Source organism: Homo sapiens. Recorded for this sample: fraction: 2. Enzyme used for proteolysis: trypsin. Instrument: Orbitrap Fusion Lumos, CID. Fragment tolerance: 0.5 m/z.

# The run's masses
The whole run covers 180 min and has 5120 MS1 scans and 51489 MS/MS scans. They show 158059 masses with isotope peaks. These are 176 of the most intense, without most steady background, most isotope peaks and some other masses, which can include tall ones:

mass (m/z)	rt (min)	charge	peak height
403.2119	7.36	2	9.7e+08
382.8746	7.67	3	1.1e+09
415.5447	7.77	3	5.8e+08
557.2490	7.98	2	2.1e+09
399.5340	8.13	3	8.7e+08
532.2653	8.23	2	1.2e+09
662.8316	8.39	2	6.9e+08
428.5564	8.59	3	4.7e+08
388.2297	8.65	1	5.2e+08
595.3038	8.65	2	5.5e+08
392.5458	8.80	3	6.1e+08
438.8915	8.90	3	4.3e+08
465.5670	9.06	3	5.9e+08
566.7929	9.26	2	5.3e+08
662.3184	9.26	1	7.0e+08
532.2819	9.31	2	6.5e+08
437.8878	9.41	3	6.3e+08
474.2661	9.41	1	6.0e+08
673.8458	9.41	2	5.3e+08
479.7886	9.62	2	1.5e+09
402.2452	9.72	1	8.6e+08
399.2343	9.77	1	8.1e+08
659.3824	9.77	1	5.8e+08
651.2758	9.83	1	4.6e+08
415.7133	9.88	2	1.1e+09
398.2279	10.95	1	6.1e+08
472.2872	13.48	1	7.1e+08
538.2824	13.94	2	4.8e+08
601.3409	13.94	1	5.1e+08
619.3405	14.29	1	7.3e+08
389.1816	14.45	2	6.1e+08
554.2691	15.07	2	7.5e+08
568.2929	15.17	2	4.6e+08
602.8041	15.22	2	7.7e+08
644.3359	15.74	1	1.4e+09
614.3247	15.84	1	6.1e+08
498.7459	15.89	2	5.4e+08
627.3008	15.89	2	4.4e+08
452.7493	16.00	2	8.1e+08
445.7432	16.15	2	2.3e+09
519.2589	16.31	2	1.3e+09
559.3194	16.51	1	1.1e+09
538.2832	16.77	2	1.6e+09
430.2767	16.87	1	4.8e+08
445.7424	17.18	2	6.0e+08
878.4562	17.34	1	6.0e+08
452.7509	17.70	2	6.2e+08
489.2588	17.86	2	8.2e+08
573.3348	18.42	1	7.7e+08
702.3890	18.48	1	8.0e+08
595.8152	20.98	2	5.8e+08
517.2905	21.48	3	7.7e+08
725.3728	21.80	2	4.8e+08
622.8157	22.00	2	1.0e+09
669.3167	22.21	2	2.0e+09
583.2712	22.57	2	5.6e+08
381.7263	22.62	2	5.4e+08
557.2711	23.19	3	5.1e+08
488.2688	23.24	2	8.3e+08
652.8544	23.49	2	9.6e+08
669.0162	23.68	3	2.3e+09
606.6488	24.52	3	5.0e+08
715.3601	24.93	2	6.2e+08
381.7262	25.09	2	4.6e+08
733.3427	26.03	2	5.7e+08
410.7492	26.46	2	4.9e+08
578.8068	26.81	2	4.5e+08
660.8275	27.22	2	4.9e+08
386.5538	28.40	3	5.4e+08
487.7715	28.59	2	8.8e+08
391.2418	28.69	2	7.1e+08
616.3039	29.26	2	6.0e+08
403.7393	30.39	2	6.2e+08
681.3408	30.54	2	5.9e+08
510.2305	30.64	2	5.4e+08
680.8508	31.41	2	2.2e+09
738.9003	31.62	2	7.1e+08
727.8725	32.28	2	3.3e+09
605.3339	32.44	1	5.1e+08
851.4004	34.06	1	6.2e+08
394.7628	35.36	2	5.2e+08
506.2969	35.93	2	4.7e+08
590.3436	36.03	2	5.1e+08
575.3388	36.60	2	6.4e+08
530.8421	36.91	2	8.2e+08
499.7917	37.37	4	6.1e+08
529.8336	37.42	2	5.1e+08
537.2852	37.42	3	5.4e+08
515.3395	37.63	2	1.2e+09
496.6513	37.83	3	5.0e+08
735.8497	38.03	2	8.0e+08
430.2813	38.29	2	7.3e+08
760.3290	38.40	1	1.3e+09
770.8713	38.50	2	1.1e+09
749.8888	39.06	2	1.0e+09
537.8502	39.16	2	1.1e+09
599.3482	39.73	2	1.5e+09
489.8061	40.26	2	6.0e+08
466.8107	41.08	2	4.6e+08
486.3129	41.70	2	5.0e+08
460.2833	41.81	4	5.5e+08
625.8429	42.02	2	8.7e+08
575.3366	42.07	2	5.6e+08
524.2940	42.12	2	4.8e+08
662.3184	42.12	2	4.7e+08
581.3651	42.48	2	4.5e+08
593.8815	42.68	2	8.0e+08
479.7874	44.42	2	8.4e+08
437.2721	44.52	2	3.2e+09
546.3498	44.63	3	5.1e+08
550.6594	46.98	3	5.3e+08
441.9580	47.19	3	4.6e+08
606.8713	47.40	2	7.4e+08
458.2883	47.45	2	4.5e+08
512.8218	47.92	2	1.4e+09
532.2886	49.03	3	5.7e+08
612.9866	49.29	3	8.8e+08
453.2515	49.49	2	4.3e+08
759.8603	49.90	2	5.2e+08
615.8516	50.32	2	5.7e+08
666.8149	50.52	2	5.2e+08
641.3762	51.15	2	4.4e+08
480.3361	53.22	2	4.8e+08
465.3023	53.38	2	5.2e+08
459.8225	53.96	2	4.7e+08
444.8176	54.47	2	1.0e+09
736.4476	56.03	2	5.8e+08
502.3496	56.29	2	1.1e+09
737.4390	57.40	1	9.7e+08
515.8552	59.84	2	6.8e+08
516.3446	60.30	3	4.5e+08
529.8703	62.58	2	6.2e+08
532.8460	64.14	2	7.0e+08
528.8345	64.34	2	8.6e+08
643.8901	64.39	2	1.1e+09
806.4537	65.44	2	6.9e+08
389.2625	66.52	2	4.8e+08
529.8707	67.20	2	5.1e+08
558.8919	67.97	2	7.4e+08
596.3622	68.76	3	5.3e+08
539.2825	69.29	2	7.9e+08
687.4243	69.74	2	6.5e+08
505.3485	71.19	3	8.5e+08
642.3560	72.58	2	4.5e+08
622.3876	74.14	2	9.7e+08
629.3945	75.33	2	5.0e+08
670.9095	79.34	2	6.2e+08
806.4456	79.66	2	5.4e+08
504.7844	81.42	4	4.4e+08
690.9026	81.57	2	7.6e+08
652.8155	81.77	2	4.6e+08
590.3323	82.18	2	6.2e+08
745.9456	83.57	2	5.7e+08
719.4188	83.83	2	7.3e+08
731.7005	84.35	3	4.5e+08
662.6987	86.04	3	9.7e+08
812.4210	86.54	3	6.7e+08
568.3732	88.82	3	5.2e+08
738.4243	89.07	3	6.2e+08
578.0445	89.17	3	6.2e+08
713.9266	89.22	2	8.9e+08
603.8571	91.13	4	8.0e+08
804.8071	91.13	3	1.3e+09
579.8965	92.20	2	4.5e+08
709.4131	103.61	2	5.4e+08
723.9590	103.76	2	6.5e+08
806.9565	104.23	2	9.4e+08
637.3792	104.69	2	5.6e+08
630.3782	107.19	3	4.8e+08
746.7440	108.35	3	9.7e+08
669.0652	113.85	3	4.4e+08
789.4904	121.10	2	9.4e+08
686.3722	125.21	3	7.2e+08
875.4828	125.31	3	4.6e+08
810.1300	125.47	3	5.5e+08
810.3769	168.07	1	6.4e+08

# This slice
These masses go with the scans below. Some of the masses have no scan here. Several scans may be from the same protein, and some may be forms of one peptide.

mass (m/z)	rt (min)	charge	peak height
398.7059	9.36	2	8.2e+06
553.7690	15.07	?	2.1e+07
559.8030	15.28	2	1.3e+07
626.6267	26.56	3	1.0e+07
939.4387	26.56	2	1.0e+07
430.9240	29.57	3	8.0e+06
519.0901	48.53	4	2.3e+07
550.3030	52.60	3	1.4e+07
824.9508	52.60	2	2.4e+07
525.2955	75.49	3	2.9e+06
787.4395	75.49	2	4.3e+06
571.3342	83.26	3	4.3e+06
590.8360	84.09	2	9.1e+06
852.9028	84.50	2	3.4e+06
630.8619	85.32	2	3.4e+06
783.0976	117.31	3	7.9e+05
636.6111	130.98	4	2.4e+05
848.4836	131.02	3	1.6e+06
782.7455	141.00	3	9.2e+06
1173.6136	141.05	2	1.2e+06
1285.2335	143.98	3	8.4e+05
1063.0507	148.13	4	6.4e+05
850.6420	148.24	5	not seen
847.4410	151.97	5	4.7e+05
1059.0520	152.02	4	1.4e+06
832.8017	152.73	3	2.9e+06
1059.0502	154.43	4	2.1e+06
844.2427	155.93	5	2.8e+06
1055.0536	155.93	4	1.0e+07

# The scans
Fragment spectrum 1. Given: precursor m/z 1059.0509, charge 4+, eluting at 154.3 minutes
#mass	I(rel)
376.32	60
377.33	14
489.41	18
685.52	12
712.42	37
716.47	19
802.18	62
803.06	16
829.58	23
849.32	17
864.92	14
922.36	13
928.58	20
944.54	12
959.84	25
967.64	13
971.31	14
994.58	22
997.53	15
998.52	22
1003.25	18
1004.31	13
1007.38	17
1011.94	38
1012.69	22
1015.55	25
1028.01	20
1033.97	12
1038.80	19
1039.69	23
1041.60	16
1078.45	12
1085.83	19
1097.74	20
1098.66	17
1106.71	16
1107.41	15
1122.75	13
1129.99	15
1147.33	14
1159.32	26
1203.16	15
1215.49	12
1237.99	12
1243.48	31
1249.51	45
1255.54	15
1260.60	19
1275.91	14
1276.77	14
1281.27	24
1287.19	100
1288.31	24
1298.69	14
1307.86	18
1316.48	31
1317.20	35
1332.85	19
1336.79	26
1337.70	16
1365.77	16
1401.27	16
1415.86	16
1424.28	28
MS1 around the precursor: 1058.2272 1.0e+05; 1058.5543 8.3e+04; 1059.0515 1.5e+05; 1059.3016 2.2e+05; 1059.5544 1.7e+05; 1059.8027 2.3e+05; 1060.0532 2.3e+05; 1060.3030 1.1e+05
Best match: (+229.16)-APISNPGMSEAGNFGGNSFM(+15.99)PANGLTVAQNQVLNLIK(+229.16)
Confidence: 70%
Other contenders: (+229.16)-APISNPGM(+15.99)SEAGNFGGNSFMPANGLTVAQNQVLNLIK(+229.16) (confidence 20%)
Same sequence; the site is what is uncertain.
Annotated peaks (best match): 376.32 [y1 +K(+229.16)] | 489.41 [y2 +I] | 716.47 [y4 +NL] | 829.58 [y5 +L] | 928.58 [y6 +V] | 1298.69 [y9 +QNQ] | 685.52 [y10^2+ +A] | 1011.94 [y17^2+] | 1316.48 [y23^2+] | 712.42 [b5] | 997.53 [b8 +PGM] | 802.18 [b14^2+] | 959.84 [b18^2+] | 1106.71 [b20^2+ +FM(+15.99)] | 1332.85 [b25^2+] | 1039.69 [y7-NH3] | 1097.74 [b20-H2O^2+] | 377.33 [y1 iso1]

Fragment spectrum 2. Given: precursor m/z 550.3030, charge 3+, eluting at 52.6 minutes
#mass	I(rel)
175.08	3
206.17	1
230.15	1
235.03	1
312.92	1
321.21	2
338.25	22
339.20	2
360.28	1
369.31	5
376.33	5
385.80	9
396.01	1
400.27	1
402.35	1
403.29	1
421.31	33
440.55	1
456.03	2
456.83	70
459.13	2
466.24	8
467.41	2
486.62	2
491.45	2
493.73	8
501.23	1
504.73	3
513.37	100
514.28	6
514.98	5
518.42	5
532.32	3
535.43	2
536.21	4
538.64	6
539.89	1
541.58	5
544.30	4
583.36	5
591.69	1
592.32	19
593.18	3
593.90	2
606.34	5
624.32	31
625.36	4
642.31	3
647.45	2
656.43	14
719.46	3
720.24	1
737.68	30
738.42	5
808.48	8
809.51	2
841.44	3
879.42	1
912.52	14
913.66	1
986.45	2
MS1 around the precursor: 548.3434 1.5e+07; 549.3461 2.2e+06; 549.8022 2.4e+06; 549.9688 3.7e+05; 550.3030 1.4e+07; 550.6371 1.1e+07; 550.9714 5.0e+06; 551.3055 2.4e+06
Best match: (+229.16)-LNGQQAALASQYR
Confidence: 99%
Annotated peaks: 175.08 [y1 +R] | 338.25 [y2 +Y] | 466.24 [y3 +Q] | 624.32 [y5 +AS] | 369.31 [y6^2+ +L] | 808.48 [y7 +A] | 642.31 [b4] | 385.80 [b5^2+ +Q] | 841.44 [b6 +A] | 421.31 [b6^2+] | 912.52 [b7 +A] | 456.83 [b7^2+] | 513.37 [b8^2+ +L] | 592.32 [b10^2+ +AS] | 656.43 [b11^2+ +Q] | 737.68 [b12^2+ +Y] | 321.21 [y2-NH3] | 536.21 [y4-NH3] | 606.34 [y5-H2O] | 583.36 [b10-H2O^2+] | 647.45 [b11-H2O^2+] | 467.41 [y3 iso1] | 809.51 [y7 iso1] | 913.66 [b7 iso1]

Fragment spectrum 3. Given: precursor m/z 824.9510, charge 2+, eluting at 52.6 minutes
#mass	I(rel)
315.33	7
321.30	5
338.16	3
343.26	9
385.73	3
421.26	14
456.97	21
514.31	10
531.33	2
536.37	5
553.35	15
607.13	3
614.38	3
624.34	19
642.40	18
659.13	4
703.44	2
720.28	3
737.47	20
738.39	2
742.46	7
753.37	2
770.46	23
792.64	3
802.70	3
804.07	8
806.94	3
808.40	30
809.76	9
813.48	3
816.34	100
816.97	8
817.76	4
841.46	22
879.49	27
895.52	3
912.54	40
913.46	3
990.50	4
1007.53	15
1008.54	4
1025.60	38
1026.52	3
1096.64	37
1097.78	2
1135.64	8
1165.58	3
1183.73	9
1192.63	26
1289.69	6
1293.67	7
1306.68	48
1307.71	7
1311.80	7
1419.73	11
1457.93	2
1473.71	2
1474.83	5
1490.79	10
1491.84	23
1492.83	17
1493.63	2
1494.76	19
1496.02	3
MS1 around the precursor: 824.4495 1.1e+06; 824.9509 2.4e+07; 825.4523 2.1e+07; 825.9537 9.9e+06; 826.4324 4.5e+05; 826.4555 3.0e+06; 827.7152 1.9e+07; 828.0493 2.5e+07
Same neutral mass as scan 2, in a different charge state and at about the same time. Shared peaks include scan 2's b4, b6, b7, y2, y5 and y7.
Best match: (+229.16)-LNGQQAALASQYR
Confidence: 99%
Annotated peaks: 338.16 [y2 +YR] | 553.35 [y4 +SQ] | 624.34 [y5 +A] | 737.47 [y6 +L] | 808.40 [y7 +A] | 879.49 [y8 +A] | 1007.53 [y9 +Q] | 1135.64 [y10 +Q] | 1192.63 [y11 +G] | 1306.68 [y12 +N] | 343.26 [b1 +(+229.16)-L] | 514.31 [b3 +NG] | 642.40 [b4 +Q] | 770.46 [b5 +Q] | 841.46 [b6 +A] | 912.54 [b7 +A] | 1025.60 [b8 +L] | 1096.64 [b9 +A] | 1183.73 [b10 +S] | 1311.80 [b11 +Q] | 1474.83 [b12 +Y] | 990.50 [y9-NH3] | 1289.69 [y12-NH3] | 753.37 [b5-NH3] | 895.52 [b7-NH3] | 1165.58 [b10-H2O] | 1293.67 [b11-H2O] | 1457.93 [b12-NH3] | 315.33 [a1] | 614.38 [a4] | 742.46 [a5] | 813.48 [a6] | 816.34 [prec-H2O^2+] | 738.39 [y6 iso1] | 913.46 [b7 iso1] | 1026.52 [b8 iso1] | 1097.78 [b9 iso1] | 1307.71 [y12 iso1]

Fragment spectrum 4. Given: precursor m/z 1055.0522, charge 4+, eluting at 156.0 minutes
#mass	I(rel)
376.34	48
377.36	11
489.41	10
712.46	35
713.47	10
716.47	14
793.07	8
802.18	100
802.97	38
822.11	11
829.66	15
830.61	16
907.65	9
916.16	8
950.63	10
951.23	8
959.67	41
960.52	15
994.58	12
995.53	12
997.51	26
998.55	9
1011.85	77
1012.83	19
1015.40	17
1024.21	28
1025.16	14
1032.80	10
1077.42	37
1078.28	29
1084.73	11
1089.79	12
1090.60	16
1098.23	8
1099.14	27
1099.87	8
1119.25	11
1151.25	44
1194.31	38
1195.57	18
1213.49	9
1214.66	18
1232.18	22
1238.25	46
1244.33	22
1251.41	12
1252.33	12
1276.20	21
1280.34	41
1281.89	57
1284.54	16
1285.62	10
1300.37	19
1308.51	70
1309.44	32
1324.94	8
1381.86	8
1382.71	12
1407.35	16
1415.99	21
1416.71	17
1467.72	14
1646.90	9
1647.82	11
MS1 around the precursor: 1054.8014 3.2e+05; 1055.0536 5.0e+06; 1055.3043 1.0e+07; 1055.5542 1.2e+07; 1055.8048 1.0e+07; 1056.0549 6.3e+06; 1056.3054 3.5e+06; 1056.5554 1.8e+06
Best match: (+229.16)-APISNPGMSEAGNFGGNSFMPANGLTVAQNQVLNLIK(+229.16)
Confidence: 90%
Annotated peaks: 376.34 [y1 +K(+229.16)] | 489.41 [y2 +I] | 716.47 [y4 +NL] | 829.66 [y5 +L] | 1011.85 [y17^2+] | 1077.42 [y18^2+ +M] | 1194.31 [y20^2+ +SF] | 1251.41 [y21^2+ +N] | 1308.51 [y23^2+ +GG] | 1381.86 [y24^2+ +F] | 1467.72 [y26^2+ +GN] | 712.46 [b5] | 997.51 [b8 +PGM] | 1084.73 [b9 +S] | 1213.49 [b10 +E] | 1284.54 [b11 +A] | 802.18 [b14^2+ +GNF] | 830.61 [b15^2+ +G] | 959.67 [b18^2+ +GNS] | 1324.94 [b25^2+] | 1195.57 [b10-H2O] | 950.63 [b18-H2O^2+] | 1024.21 [b19-H2O^2+] | 1089.79 [b20-H2O^2+] | 1415.99 [b27-H2O^2+] | 377.36 [y1 iso1] | 713.47 [b5 iso1] | 998.55 [b8 iso1] | 1285.62 [b11 iso1]

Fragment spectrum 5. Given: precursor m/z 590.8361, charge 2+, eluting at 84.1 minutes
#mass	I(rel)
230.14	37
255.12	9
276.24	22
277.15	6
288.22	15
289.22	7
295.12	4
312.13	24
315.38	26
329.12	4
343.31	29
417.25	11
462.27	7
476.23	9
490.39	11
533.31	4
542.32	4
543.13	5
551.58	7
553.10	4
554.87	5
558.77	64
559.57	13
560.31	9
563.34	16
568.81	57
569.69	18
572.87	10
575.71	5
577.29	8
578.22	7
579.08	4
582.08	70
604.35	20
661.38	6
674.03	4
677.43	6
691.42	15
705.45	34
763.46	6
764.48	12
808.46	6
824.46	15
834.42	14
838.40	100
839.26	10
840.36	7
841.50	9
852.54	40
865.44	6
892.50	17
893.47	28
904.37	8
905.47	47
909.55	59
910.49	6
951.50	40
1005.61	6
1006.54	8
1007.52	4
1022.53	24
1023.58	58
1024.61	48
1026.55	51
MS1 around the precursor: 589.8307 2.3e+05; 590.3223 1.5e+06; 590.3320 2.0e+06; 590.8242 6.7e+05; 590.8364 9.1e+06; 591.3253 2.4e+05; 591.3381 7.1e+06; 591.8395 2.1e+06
Best match: (+229.16)-IFNTFGPR
Confidence: 99%
Annotated peaks: 329.12 [y3 +GPR] | 476.23 [y4 +F] | 577.29 [y5 +T] | 691.42 [y6 +N] | 838.40 [y7 +F] | 343.31 [b1 +(+229.16)-I] | 490.39 [b2 +F] | 604.35 [b3 +N] | 705.45 [b4 +T] | 852.54 [b5 +F] | 909.55 [b6 +G] | 1006.54 [b7 +P] | 255.12 [y2-NH3] | 312.13 [y3-NH3] | 560.31 [y5-NH3] | 834.42 [b5-H2O] | 892.50 [b6-NH3] | 315.38 [a1] | 677.43 [a4] | 582.08 [prec-H2O^2+] | 839.26 [y7 iso1] | 910.49 [b6 iso1] | 1007.52 [b7 iso1]

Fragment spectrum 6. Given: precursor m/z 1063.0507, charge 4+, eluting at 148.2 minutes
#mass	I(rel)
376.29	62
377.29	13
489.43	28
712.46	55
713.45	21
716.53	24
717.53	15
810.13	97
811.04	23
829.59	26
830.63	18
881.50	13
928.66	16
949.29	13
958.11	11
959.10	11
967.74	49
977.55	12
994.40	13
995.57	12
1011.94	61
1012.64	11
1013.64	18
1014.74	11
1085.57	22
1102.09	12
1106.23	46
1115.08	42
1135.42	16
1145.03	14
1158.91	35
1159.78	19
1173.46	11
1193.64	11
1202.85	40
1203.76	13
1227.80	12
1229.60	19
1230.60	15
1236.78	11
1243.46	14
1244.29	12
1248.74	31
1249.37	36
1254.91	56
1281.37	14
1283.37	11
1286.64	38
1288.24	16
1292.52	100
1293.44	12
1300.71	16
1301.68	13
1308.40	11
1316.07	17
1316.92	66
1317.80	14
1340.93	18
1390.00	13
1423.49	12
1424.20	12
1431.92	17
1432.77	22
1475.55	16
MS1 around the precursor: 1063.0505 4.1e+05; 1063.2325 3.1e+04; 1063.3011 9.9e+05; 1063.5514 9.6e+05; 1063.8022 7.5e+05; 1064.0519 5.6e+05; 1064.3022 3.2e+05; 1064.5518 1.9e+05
Compared with scan 4, the neutral mass is about 31.99 Da heavier. Shared peaks include scan 4's b5, y1, y2, y4, y5 and y17^2+. Moved by the same mass, divided by the ion's charge: that scan's b25^2+ to 1340.93.
Best match: (+229.16)-APISNPGM(+15.99)SEAGNFGGNSFM(+15.99)PANGLTVAQNQVLNLIK(+229.16)
Confidence: 90%
Annotated peaks: 376.29 [y1 +K(+229.16)] | 489.43 [y2 +I] | 716.53 [y4 +NL] | 829.59 [y5 +L] | 928.66 [y6 +V] | 1011.94 [y17^2+] | 1158.91 [y19^2+ +FM(+15.99)] | 1390.00 [y24^2+] | 1475.55 [y26^2+ +GN] | 712.46 [b5] | 1013.64 [b8 +PGM(+15.99)] | 1229.60 [b10 +SE] | 1300.71 [b11 +A] | 810.13 [b14^2+ +GNF] | 967.74 [b18^2+] | 1340.93 [b25^2+] | 1431.92 [b27-H2O^2+] | 377.29 [y1 iso1] | 713.45 [b5 iso1] | 717.53 [y4 iso1] | 1014.74 [b8 iso1] | 1230.60 [b10 iso1] | 1301.68 [b11 iso1]

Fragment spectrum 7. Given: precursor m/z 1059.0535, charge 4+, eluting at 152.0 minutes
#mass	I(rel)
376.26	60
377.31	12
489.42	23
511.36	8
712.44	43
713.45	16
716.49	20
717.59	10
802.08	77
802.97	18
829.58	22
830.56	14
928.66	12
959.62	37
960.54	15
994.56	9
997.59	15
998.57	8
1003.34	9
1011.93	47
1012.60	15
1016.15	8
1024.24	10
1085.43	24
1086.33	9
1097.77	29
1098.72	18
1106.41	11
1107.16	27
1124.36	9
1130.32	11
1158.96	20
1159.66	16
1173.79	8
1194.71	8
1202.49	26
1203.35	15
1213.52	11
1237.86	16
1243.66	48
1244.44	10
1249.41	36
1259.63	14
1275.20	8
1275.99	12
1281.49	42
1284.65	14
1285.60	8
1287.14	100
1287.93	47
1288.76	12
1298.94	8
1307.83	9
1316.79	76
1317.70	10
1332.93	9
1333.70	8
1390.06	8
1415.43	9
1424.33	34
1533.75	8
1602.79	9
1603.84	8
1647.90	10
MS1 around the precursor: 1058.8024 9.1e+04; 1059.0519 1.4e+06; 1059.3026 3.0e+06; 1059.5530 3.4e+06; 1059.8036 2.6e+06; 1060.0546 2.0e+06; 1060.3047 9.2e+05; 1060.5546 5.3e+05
Against scan 6, the neutral mass is about 15.99 Da lighter. The peaks in common include that scan's y1, y2, y4, y5, y6, y17^2+, y19^2+ and y24^2+. Shifted by that mass, divided by the ion's charge: that scan's b8 to 997.59, b10 to 1213.52, b11 to 1284.65, b14^2+ to 802.08, b18^2+ to 959.62.
Best match: (+229.16)-APISNPGMSEAGNFGGNSFM(+15.99)PANGLTVAQNQVLNLIK(+229.16)
Confidence: 99%
Annotated peaks: 376.26 [y1 +K(+229.16)] | 489.42 [y2 +I] | 716.49 [y4 +NL] | 829.58 [y5 +L] | 928.66 [y6 +V] | 1298.94 [y9 +QNQ] | 1011.93 [y17^2+] | 1085.43 [y18^2+ +M(+15.99)] | 1158.96 [y19^2+ +F] | 1202.49 [y20^2+ +S] | 1259.63 [y21^2+ +N] | 1390.06 [y24^2+ +FGG] | 511.36 [b3 +(+229.16)-API] | 712.44 [b5 +SN] | 997.59 [b8 +PGM] | 1213.52 [b10 +SE] | 1284.65 [b11 +A] | 1602.79 [b14 +GNF] | 802.08 [b14^2+] | 959.62 [b18^2+] | 1106.41 [b20^2+ +FM(+15.99)] | 1275.99 [b24^2+] | 1332.93 [b25^2+ +L] | 377.31 [y1 iso1] | 713.45 [b5 iso1] | 717.59 [y4 iso1] | 830.56 [y5 iso1] | 998.57 [b8 iso1] | 1285.60 [b11 iso1] | 1603.84 [b14 iso1]

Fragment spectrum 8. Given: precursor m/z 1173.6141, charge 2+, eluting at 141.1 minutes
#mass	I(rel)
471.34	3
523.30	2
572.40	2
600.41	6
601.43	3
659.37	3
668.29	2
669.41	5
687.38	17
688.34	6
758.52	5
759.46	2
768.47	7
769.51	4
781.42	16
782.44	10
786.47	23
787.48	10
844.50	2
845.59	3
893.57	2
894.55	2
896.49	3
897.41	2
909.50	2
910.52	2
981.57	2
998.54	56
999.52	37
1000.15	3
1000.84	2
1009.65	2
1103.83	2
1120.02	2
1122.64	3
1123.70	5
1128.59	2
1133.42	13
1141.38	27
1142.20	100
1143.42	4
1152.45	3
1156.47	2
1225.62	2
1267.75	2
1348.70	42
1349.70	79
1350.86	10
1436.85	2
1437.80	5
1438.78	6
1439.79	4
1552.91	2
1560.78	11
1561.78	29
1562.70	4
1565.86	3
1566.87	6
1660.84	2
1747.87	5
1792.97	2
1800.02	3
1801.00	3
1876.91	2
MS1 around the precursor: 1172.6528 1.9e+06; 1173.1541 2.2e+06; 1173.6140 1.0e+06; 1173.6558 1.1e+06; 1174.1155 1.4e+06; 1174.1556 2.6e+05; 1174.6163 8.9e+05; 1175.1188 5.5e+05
Best match: (+229.16)-LQESVPDPELIDLIYC(+57.02)GR
Confidence: 99%
Annotated peaks: 668.29 [y5] | 781.42 [y6 +L] | 896.49 [y7 +D] | 1122.64 [y9 +LI] | 1348.70 [y11 +PE] | 1560.78 [y13 +PD] | 471.34 [b2 +(+229.16)-LQ] | 600.41 [b3 +E] | 687.38 [b4 +S] | 786.47 [b5 +V] | 998.54 [b7 +PD] | 1565.86 [b12] | 669.41 [b4-H2O] | 768.47 [b5-H2O] | 981.57 [b7-NH3] | 1660.84 [b13-H2O] | 572.40 [a3] | 659.37 [a4] | 758.52 [a5] | 601.43 [b3 iso1] | 688.34 [b4 iso1] | 782.44 [y6 iso1] | 787.48 [b5 iso1] | 897.41 [y7 iso1] | 999.52 [b7 iso1]

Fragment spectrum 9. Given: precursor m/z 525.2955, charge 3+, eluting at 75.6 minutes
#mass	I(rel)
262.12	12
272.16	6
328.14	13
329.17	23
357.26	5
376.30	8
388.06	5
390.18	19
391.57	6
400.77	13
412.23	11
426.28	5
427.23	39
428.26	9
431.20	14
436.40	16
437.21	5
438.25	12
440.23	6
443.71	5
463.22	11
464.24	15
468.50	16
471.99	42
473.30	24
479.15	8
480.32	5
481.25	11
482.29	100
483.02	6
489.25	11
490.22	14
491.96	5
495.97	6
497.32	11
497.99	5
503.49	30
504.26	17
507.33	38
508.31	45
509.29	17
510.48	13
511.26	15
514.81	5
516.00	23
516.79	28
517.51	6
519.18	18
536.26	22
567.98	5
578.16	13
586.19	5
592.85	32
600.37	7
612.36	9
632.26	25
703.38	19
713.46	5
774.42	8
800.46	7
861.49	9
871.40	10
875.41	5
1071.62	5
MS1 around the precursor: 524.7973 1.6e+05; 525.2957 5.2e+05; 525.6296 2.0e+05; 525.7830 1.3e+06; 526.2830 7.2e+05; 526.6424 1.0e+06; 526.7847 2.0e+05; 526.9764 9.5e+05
Best match: (+229.16)-LEQLSAAELQSR
Confidence: 99%
Annotated peaks: 262.12 [y2 +SR] | 390.18 [y3 +Q] | 503.49 [y4 +L] | 632.26 [y5 +E] | 703.38 [y6 +A] | 774.42 [y7 +A] | 861.49 [y8 +S] | 431.20 [y8^2+] | 600.37 [b3 +(+229.16)-LEQ] | 713.46 [b4 +L] | 800.46 [b5 +S] | 871.40 [b6 +A] | 436.40 [b6^2+] | 471.99 [b7^2+ +A] | 1071.62 [b8 +E] | 536.26 [b8^2+] | 592.85 [b9^2+ +L] | 427.23 [b6-H2O^2+]

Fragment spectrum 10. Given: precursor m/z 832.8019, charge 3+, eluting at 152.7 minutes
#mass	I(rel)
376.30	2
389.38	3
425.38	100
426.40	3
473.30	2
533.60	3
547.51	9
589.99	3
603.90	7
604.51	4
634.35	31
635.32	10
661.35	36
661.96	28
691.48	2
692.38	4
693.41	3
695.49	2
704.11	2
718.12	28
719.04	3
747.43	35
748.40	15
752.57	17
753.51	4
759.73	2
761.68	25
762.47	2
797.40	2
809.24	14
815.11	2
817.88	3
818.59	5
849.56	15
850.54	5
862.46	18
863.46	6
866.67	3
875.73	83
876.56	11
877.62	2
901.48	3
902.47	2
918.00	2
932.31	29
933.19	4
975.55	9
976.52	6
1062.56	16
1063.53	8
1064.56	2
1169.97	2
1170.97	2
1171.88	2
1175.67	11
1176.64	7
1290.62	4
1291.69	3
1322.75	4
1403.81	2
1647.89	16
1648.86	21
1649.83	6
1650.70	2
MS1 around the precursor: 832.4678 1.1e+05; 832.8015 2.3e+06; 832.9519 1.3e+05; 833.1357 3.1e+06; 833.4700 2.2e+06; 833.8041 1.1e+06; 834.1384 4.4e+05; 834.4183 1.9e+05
Best match: (+229.16)-K(+229.16)FDPFLDLSLDIPSQFR
Confidence: 99%
Annotated peaks: 634.35 [y5] | 747.43 [y6 +I] | 862.46 [y7 +D] | 975.55 [y8 +L] | 1062.56 [y9 +S] | 1175.67 [y10 +L] | 1290.62 [y11 +D] | 1403.81 [y12 +L] | 1647.89 [y14 +PF] | 849.56 [b3 +(+229.16)-K(+229.16)FD] | 425.38 [b3^2+] | 547.51 [b5^2+ +PF] | 603.90 [b6^2+ +L] | 661.35 [b7^2+ +D] | 718.12 [b8^2+ +L] | 761.68 [b9^2+ +S] | 817.88 [b10^2+ +L] | 875.73 [b11^2+ +D] | 932.31 [b12^2+ +I] | 752.57 [b9-H2O^2+] | 809.24 [b10-H2O^2+] | 866.67 [b11-H2O^2+] | 635.32 [y5 iso1] | 748.40 [y6 iso1] | 850.54 [b3 iso1] | 863.46 [y7 iso1] | 976.52 [y8 iso1] | 1063.53 [y9 iso1] | 1176.64 [y10 iso1] | 1291.69 [y11 iso1]

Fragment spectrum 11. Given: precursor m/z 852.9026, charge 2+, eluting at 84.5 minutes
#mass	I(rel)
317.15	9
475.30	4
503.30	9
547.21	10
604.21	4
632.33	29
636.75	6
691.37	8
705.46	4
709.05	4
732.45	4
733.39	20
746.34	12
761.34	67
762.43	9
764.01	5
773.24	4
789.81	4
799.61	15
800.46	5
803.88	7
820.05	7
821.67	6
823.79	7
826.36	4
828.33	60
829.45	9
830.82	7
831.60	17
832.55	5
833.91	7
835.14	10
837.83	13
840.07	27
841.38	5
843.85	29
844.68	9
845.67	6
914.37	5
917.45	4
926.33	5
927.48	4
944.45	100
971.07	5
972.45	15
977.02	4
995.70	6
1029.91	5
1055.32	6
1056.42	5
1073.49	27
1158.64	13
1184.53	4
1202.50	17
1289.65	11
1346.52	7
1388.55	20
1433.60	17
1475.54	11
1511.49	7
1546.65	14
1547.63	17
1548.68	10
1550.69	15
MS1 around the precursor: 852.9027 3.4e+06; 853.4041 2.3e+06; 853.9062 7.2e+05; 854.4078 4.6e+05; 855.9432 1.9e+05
Best match: (+229.16)-SWEEPNWMGSPR
Confidence: 99%
Annotated peaks: 547.21 [y5] | 944.45 [y8 +PNW] | 1073.49 [y9 +E] | 1202.50 [y10 +E] | 1388.55 [y11 +W] | 317.15 [b1 +(+229.16)-S] | 503.30 [b2 +W] | 632.33 [b3 +E] | 761.34 [b4 +E] | 972.45 [b6 +PN] | 1158.64 [b7 +W] | 1289.65 [b8 +M] | 1346.52 [b9 +G] | 1433.60 [b10 +S] | 926.33 [y8-H2O] | 1184.53 [y10-H2O] | 841.38 [b5-NH3] | 475.30 [a2] | 604.21 [a3] | 733.39 [y6 or a4] | 843.85 [prec-H2O^2+] | 762.43 [b4 iso1]

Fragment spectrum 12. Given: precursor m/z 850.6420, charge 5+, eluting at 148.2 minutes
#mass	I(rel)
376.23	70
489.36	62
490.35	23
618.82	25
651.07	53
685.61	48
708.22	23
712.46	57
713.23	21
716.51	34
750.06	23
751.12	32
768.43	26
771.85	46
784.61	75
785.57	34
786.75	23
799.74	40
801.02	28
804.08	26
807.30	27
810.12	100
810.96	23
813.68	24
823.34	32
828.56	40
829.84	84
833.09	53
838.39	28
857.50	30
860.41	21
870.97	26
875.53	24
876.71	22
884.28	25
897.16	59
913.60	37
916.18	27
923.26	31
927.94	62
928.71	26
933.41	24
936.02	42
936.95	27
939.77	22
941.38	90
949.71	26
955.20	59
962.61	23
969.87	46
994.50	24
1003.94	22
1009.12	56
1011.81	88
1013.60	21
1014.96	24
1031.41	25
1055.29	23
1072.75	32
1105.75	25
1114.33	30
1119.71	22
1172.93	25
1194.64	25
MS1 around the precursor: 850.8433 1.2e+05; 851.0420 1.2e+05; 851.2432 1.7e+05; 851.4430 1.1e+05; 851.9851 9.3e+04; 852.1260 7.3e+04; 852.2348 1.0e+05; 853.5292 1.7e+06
The same neutral mass as scan 6, in a different charge state and at about the same time. The peaks in common include that scan's b5, b8, y1, y2, y4 and y17^2+.
Best match: (+229.16)-APISNPGM(+15.99)SEAGNFGGNSFM(+15.99)PANGLTVAQNQVLNLIK(+229.16)
Confidence: 90%
Annotated peaks: 376.23 [y1 +K(+229.16)] | 489.36 [y2 +I] | 716.51 [y4 +NL] | 685.61 [y10^2+] | 1011.81 [y17^2+] | 712.46 [b5] | 1013.60 [b8 +PGM(+15.99)] | 1114.33 [b20^2+] | 1105.75 [b20-H2O^2+] | 490.35 [y2 iso1]

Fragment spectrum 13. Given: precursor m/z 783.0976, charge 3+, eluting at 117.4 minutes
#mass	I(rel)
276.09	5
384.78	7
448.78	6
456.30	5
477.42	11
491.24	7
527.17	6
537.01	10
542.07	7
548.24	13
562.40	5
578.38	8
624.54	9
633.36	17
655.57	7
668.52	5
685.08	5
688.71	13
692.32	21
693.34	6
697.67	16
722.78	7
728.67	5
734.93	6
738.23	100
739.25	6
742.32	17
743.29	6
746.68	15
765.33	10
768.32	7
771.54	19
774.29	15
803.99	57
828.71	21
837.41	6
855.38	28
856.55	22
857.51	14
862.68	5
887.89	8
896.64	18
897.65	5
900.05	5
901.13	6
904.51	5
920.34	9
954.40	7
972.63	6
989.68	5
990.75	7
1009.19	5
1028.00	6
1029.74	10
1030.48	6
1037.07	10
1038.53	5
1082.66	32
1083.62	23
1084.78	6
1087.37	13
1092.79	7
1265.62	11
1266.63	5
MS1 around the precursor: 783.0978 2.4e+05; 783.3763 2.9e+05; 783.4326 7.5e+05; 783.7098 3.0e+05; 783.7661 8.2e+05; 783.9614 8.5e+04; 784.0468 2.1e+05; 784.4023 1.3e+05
Best match: (+229.16)-ILQALQGEPLTVYGSGSQTR
Confidence: 99%
Annotated peaks: 276.09 [y2 +TR] | 491.24 [y4 +SQ] | 548.24 [y5 +G] | 692.32 [y7 +GS] | 855.38 [y8 +Y] | 954.40 [y9 +V] | 1265.62 [y12 +PLT] | 633.36 [y12^2+] | 456.30 [b2 +(+229.16)-IL] | 655.57 [b4 +QA] | 896.64 [b6 +LQ] | 1082.66 [b8 +GE] | 828.71 [b13^2+] | 972.63 [b17^2+] | 1087.37 [b19^2+ +QT] | 837.41 [y8-H2O] | 624.54 [y12-H2O^2+] | 738.23 [b12-H2O^2+] | 697.67 [b11^2+ or y13^2+] | 693.34 [y7 iso1] | 897.65 [b6 iso1] | 1083.62 [b8 iso1] | 1266.63 [y12 iso1]

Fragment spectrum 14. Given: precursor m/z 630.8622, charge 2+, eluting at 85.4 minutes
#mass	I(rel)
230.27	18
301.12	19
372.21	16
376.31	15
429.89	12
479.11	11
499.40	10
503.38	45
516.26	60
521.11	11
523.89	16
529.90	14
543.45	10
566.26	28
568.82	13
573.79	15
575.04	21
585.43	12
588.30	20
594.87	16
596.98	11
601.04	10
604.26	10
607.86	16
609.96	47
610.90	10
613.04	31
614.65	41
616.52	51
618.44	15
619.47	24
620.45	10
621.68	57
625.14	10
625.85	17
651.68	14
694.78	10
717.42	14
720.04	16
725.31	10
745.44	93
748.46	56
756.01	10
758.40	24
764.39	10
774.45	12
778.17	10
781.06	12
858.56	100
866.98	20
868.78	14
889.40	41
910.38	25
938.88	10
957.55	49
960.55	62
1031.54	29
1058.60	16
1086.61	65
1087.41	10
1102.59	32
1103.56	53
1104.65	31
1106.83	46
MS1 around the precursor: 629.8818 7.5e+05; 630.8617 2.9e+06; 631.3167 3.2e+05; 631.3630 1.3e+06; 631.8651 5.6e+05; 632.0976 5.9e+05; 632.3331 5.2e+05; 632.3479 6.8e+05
Best match: (+229.16)-AAMIELVER
Confidence: 99%
Annotated peaks: 516.26 [y4] | 758.40 [y6 +IE] | 889.40 [y7 +M] | 960.55 [y8 +A] | 301.12 [b1 +(+229.16)-A] | 372.21 [b2 +A] | 503.38 [b3 +M] | 616.52 [b4 +I] | 745.44 [b5 +E] | 858.56 [b6 +L] | 957.55 [b7 +V] | 1086.61 [b8 +E] | 621.68 [prec-H2O^2+]

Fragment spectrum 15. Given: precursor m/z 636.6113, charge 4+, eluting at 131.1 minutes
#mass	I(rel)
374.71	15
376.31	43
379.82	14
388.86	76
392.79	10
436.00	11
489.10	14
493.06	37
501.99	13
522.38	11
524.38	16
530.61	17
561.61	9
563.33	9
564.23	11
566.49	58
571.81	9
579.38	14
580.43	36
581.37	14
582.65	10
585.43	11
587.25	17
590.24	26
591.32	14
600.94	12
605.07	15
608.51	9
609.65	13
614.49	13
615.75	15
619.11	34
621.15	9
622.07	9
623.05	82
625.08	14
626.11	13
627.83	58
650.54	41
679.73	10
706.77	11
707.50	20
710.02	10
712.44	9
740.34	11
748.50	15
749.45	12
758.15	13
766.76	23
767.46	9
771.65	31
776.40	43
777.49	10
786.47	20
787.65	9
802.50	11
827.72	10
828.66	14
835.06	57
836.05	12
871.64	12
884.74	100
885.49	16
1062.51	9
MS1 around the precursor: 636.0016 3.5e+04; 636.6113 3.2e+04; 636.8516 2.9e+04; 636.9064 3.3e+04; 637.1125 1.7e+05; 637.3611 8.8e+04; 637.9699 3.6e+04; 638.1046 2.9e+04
Best match: (+229.16)-VASESVSLELPVDIVPDSTK(+229.16)
Confidence: 90%
Annotated peaks: 376.31 [y1 +K(+229.16)] | 564.23 [y3 +ST] | 776.40 [y5 +PD] | 388.86 [y5^2+] | 650.54 [y10^2+] | 771.65 [y12^2+ +EL] | 871.64 [y14^2+ +SL] | 802.50 [b6] | 623.05 [b10^2+] | 835.06 [b14^2+] | 884.74 [b15^2+ +V] | 777.49 [y5 iso1]

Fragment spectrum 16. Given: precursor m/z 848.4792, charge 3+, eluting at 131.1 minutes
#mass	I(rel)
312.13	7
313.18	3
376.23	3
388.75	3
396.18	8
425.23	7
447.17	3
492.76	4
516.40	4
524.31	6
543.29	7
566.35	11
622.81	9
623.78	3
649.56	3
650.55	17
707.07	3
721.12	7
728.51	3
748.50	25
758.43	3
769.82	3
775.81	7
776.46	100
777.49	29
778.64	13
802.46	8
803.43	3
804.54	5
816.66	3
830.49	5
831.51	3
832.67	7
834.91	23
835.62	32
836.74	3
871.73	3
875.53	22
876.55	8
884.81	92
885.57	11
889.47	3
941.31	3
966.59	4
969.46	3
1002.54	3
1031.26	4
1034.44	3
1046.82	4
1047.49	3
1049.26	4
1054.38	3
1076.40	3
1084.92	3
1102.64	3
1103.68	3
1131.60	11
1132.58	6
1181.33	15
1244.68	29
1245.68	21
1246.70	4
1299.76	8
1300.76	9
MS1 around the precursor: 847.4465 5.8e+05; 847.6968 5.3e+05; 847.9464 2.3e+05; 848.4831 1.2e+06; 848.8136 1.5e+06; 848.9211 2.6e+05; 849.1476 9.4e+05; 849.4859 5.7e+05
The same neutral mass as scan 15, at another charge and at about the same time. The peaks in common include that scan's b10^2+, b14^2+, b15^2+, y1, y5, y5^2+, y10^2+ and y14^2+.
Best match: (+229.16)-VASESVSLELPVDIVPDSTK(+229.16)
Confidence: 90%
Annotated peaks: 376.23 [y1 +K(+229.16)] | 776.46 [y5] | 388.75 [y5^2+] | 875.53 [y6 +V] | 1299.76 [y10] | 650.55 [y10^2+] | 707.07 [y11^2+ +L] | 871.73 [y14^2+ +SLE] | 802.46 [b6] | 889.47 [b7 +S] | 1002.54 [b8 +L] | 1131.60 [b9 +E] | 566.35 [b9^2+] | 1244.68 [b10 +L] | 622.81 [b10^2+] | 721.12 [b12^2+ +PV] | 834.91 [b14^2+ +DI] | 884.81 [b15^2+ +V] | 758.43 [y5-H2O] | 777.49 [y5 iso1] | 803.43 [b6 iso1] | 876.55 [y6 iso1] | 1132.58 [b9 iso1] | 1245.68 [b10 iso1]

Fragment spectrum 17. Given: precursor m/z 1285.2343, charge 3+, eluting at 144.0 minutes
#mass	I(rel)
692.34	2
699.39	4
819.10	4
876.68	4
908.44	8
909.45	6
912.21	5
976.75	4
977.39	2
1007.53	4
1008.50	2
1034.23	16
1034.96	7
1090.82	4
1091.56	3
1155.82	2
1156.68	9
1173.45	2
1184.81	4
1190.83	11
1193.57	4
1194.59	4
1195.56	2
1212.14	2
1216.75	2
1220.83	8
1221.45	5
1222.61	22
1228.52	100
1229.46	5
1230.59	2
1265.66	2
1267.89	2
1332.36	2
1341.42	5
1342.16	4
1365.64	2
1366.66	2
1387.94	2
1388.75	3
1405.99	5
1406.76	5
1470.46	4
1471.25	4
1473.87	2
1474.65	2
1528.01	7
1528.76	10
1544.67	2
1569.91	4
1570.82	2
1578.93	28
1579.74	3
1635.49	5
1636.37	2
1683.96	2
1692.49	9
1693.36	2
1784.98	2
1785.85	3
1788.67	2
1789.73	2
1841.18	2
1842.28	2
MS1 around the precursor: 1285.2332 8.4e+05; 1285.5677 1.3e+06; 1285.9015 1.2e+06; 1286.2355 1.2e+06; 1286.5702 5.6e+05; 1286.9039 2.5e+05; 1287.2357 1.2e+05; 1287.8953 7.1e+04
Best match: no reliable match

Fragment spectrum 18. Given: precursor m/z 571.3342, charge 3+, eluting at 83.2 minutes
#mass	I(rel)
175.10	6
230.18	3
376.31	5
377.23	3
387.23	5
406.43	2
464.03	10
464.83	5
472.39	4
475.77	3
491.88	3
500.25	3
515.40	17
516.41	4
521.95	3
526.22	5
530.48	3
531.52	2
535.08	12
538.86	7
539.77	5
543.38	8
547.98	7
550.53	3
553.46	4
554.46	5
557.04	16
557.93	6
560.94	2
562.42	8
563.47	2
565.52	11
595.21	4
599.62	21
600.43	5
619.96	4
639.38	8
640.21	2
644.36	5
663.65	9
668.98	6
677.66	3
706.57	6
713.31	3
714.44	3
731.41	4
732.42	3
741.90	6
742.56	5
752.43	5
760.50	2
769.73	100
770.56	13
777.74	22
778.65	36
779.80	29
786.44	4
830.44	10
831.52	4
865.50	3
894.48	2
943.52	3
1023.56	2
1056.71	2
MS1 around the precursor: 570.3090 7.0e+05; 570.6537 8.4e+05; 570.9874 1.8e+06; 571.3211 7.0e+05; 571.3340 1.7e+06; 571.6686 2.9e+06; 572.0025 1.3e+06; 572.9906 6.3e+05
Best match: (+229.16)-AVDESVLLLRPDR
Confidence: 99%
Annotated peaks: 175.10 [y1 +R] | 387.23 [y3 +PD] | 543.38 [y4 +R] | 535.08 [y9^2+] | 599.62 [y10^2+ +E] | 706.57 [y12^2+ +VD] | 515.40 [b3 +(+229.16)-AVD] | 644.36 [b4 +E] | 731.41 [b5 +S] | 830.44 [b6 +V] | 943.52 [b7 +L] | 1056.71 [b8 +L] | 663.65 [b10^2+ +LR] | 769.73 [b12^2+ or y6] | 565.52 [prec-H2O^3+] | 516.41 [b3 iso1] | 831.52 [b6 iso1]

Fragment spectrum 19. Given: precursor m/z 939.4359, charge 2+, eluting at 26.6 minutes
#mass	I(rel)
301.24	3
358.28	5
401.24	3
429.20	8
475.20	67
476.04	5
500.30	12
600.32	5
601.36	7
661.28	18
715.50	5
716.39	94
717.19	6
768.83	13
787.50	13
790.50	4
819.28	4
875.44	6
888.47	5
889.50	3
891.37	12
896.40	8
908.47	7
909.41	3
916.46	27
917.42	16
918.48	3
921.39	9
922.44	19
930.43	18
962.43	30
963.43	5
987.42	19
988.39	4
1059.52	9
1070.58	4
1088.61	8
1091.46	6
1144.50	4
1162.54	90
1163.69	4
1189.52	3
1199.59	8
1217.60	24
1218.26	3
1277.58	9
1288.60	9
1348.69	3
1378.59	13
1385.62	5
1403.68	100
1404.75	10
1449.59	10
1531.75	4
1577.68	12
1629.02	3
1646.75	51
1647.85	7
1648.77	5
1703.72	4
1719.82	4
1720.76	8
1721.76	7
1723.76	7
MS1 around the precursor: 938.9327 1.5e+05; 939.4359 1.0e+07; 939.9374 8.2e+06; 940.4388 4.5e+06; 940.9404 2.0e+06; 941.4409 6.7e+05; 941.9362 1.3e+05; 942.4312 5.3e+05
Best match: (+229.16)-AGAATDAEATEADGADGR
Confidence: 99%
Annotated peaks: 475.20 [y5] | 661.28 [y7 +AD] | 790.50 [y8 +E] | 891.37 [y9 +T] | 962.43 [y10 +A] | 1091.46 [y11 +E] | 1162.54 [y12 +A] | 1277.58 [y13 +D] | 1378.59 [y14 +T] | 1449.59 [y15 +A] | 1577.68 [y17 +GA] | 301.24 [b1 +(+229.16)-A] | 358.28 [b2 +G] | 429.20 [b3 +A] | 500.30 [b4 +A] | 601.36 [b5 +T] | 716.39 [b6 +D] | 787.50 [b7 +A] | 916.46 [b8 +E] | 987.42 [b9 +A] | 1088.61 [b10 +T] | 1217.60 [b11 +E] | 1288.60 [b12 +A] | 1403.68 [b13 +D] | 1531.75 [b15 +GA] | 1646.75 [b16 +D] | 1703.72 [b17 +G] | 1144.50 [y12-H2O] | 1070.58 [b10-H2O] | 1199.59 [b11-H2O] | 1385.62 [b13-H2O] | 888.47 [a8] | 1189.52 [a11] | 930.43 [prec-H2O^2+] | 476.04 [y5 iso1] | 717.19 [b6 iso1] | 917.42 [b8 iso1] | 963.43 [y10 iso1] | 988.39 [b9 iso1] | 1163.69 [y12 iso1] | 1404.75 [b13 iso1] | 1647.85 [b16 iso1]

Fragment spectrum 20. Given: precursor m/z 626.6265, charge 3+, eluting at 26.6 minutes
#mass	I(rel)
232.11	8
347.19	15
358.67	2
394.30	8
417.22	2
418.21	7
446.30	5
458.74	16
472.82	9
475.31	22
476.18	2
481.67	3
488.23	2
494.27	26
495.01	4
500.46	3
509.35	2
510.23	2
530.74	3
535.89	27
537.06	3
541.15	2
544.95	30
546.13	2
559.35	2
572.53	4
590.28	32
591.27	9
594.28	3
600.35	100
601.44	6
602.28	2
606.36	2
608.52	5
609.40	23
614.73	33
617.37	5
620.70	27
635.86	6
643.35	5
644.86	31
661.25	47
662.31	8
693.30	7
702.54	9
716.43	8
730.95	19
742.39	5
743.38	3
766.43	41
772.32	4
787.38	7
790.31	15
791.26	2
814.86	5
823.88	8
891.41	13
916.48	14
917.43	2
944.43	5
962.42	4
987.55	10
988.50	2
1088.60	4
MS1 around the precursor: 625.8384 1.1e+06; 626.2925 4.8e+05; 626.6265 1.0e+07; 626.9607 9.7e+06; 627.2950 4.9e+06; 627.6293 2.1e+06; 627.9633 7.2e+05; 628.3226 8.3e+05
The same neutral mass as scan 19, in a different charge state and at about the same time. The peaks in common include that scan's b8, b9, b10, y5, y7, y8, y9 and y10.
Best match: (+229.16)-AGAATDAEATEADGADGR
Confidence: 99%
Annotated peaks: 232.11 [y2 +GR] | 347.19 [y3 +D] | 418.21 [y4 +A] | 475.31 [y5 +G] | 590.28 [y6 +D] | 661.25 [y7 +A] | 790.31 [y8 +E] | 891.41 [y9 +T] | 446.30 [y9^2+] | 962.42 [y10 +A] | 481.67 [y10^2+] | 500.46 [b4] | 716.43 [b6 +TD] | 787.38 [b7 +A] | 916.48 [b8 +E] | 458.74 [b8^2+] | 987.55 [b9 +A] | 494.27 [b9^2+] | 1088.60 [b10 +T] | 544.95 [b10^2+] | 609.40 [b11^2+ +E] | 644.86 [b12^2+ +A] | 702.54 [b13^2+ +D] | 730.95 [b14^2+ +G] | 766.43 [b15^2+ +A] | 823.88 [b16^2+ +D] | 643.35 [y7-H2O] | 772.32 [y8-H2O] | 944.43 [y10-H2O] | 472.82 [y10-H2O^2+] | 535.89 [b10-H2O^2+] | 600.35 [b11-H2O^2+] | 635.86 [b12-H2O^2+] | 620.70 [prec-H2O^3+] | 476.18 [y5 iso1] | 591.27 [y6 iso1] | 662.31 [y7 iso1] | 791.26 [y8 iso1] | 917.43 [b8 iso1] | 988.50 [b9 iso1]

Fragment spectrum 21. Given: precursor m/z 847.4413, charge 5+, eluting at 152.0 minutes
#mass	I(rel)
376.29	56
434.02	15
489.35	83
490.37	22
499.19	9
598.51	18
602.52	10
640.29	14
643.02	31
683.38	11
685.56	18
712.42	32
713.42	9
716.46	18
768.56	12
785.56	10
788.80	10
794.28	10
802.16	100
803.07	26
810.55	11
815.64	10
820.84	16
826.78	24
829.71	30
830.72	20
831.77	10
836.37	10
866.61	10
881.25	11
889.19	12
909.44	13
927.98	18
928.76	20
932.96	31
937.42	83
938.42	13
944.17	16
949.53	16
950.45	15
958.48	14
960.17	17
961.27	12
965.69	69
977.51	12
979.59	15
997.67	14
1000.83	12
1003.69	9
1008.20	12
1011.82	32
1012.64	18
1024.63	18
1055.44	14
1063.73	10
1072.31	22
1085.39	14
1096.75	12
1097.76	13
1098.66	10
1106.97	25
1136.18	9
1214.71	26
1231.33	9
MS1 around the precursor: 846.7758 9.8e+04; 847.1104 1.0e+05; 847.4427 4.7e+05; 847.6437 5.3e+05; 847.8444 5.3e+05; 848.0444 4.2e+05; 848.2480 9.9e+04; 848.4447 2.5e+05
Same neutral mass as scan 7, at another charge and at about the same time. The peaks in common include scan 7's b14^2+, y1, y2, y4, y5, y6, y17^2+ and y18^2+.
Best match: (+229.16)-APISNPGMSEAGNFGGNSFM(+15.99)PANGLTVAQNQVLNLIK(+229.16)
Confidence: 85%
Annotated peaks: 376.29 [y1 +K(+229.16)] | 489.35 [y2 +I] | 602.52 [y3 +L] | 716.46 [y4 +N] | 829.71 [y5 +L] | 928.76 [y6 +V] | 685.56 [y10^2+] | 785.56 [y12^2+ +TV] | 1011.82 [y17^2+] | 1085.39 [y18^2+ +M(+15.99)] | 712.42 [b5] | 643.02 [b11^2+] | 802.16 [b14^2+ +GNF] | 1106.97 [b20^2+] | 979.59 [b8-H2O] | 490.37 [y2 iso1] | 713.42 [b5 iso1] | 830.72 [y5 iso1]

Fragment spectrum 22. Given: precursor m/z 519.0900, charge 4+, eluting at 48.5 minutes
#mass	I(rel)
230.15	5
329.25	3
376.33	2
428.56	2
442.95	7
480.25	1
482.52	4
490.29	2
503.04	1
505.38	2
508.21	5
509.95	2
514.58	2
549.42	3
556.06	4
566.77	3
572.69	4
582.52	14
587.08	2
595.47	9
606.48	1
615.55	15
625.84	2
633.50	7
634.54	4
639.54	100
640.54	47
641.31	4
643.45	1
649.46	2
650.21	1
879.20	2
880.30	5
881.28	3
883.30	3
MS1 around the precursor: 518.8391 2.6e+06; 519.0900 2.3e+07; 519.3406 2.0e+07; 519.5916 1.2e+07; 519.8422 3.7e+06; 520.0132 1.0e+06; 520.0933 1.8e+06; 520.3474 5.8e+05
Best match: (+229.16)-VVVK(+229.16)PEK(+229.16)TEK(+229.16)
Confidence: 80%
Annotated peaks: 595.47 [y6^2+] | 582.52 [y9^3+ +VVK(+229.16)] | 329.25 [b1 +(+229.16)-V] | 442.95 [b4^2+ +VVK(+229.16)] | 556.06 [b6^2+ +PE]

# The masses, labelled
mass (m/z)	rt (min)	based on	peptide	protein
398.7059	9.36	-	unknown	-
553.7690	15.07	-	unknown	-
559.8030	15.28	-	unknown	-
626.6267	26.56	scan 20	(+229.16)-AGAATDAEATEADGADGR	SELENOO
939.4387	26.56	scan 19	(+229.16)-AGAATDAEATEADGADGR	SELENOO
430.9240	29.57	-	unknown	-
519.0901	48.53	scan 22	(+229.16)-VVVK(+229.16)PEK(+229.16)TEK(+229.16) (uncertain)	PRRC2C, if the peptide is right
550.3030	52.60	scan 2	(+229.16)-LNGQQAALASQYR	PRRC2C
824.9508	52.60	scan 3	(+229.16)-LNGQQAALASQYR	PRRC2C
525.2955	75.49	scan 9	(+229.16)-LEQLSAAELQSR	SELENOO
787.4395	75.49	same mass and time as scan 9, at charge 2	(+229.16)-LEQLSAAELQSR	SELENOO
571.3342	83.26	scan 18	(+229.16)-AVDESVLLLRPDR	A2ML1
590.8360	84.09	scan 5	(+229.16)-IFNTFGPR	UXS1
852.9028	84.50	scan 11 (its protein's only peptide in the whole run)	(+229.16)-SWEEPNWMGSPR	MIEF1 (rests on one peptide)
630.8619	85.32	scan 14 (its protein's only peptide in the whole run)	(+229.16)-AAMIELVER	TRIM44 (rests on one peptide)
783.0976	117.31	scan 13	(+229.16)-ILQALQGEPLTVYGSGSQTR	UXS1
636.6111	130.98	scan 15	(+229.16)-VASESVSLELPVDIVPDSTK(+229.16)	A2ML1
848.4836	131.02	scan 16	(+229.16)-VASESVSLELPVDIVPDSTK(+229.16)	A2ML1
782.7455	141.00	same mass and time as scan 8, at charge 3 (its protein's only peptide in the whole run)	(+229.16)-LQESVPDPELIDLIYC(+57.02)GR	UBL7 (rests on one peptide)
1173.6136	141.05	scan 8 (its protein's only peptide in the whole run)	(+229.16)-LQESVPDPELIDLIYC(+57.02)GR	UBL7 (rests on one peptide)
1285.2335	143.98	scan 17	unknown	-
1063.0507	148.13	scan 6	(+229.16)-APISNPGM(+15.99)SEAGNFGGNSFM(+15.99)PANGLTVAQNQVLNLIK(+229.16)	RPA2
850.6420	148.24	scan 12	(+229.16)-APISNPGM(+15.99)SEAGNFGGNSFM(+15.99)PANGLTVAQNQVLNLIK(+229.16)	RPA2
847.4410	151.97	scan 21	(+229.16)-APISNPGMSEAGNFGGNSFM(+15.99)PANGLTVAQNQVLNLIK(+229.16)	RPA2
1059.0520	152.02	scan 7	(+229.16)-APISNPGMSEAGNFGGNSFM(+15.99)PANGLTVAQNQVLNLIK(+229.16)	RPA2
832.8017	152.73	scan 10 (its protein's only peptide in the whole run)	(+229.16)-K(+229.16)FDPFLDLSLDIPSQFR	USP3 (rests on one peptide)
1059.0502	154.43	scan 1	(+229.16)-APISNPGMSEAGNFGGNSFM(+15.99)PANGLTVAQNQVLNLIK(+229.16) (site uncertain)	RPA2
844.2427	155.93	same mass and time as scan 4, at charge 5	(+229.16)-APISNPGMSEAGNFGGNSFMPANGLTVAQNQVLNLIK(+229.16)	RPA2
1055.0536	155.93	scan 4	(+229.16)-APISNPGMSEAGNFGGNSFMPANGLTVAQNQVLNLIK(+229.16)	RPA2

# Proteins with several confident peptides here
- Scans 5 and 13: 2 peptides of UDP-glucuronic acid decarboxylase 1 (UXS1, Q8NBZ7). These scans cover residues 258-265 and 278-297 of its 420 residues.
- Scans 9, 19 and 20: 2 peptides of Protein adenylyltransferase SelO, mitochondrial (SELENOO, Q9BVL4). These scans cover residues 539-550 and 631-648 of its 669 residues.
- Scans 15, 16 and 18: 2 peptides of Alpha-2-macroglobulin-like protein 1 (A2ML1, A8K2U0). These scans cover residues 593-605 and 924-943 of its 1454 residues.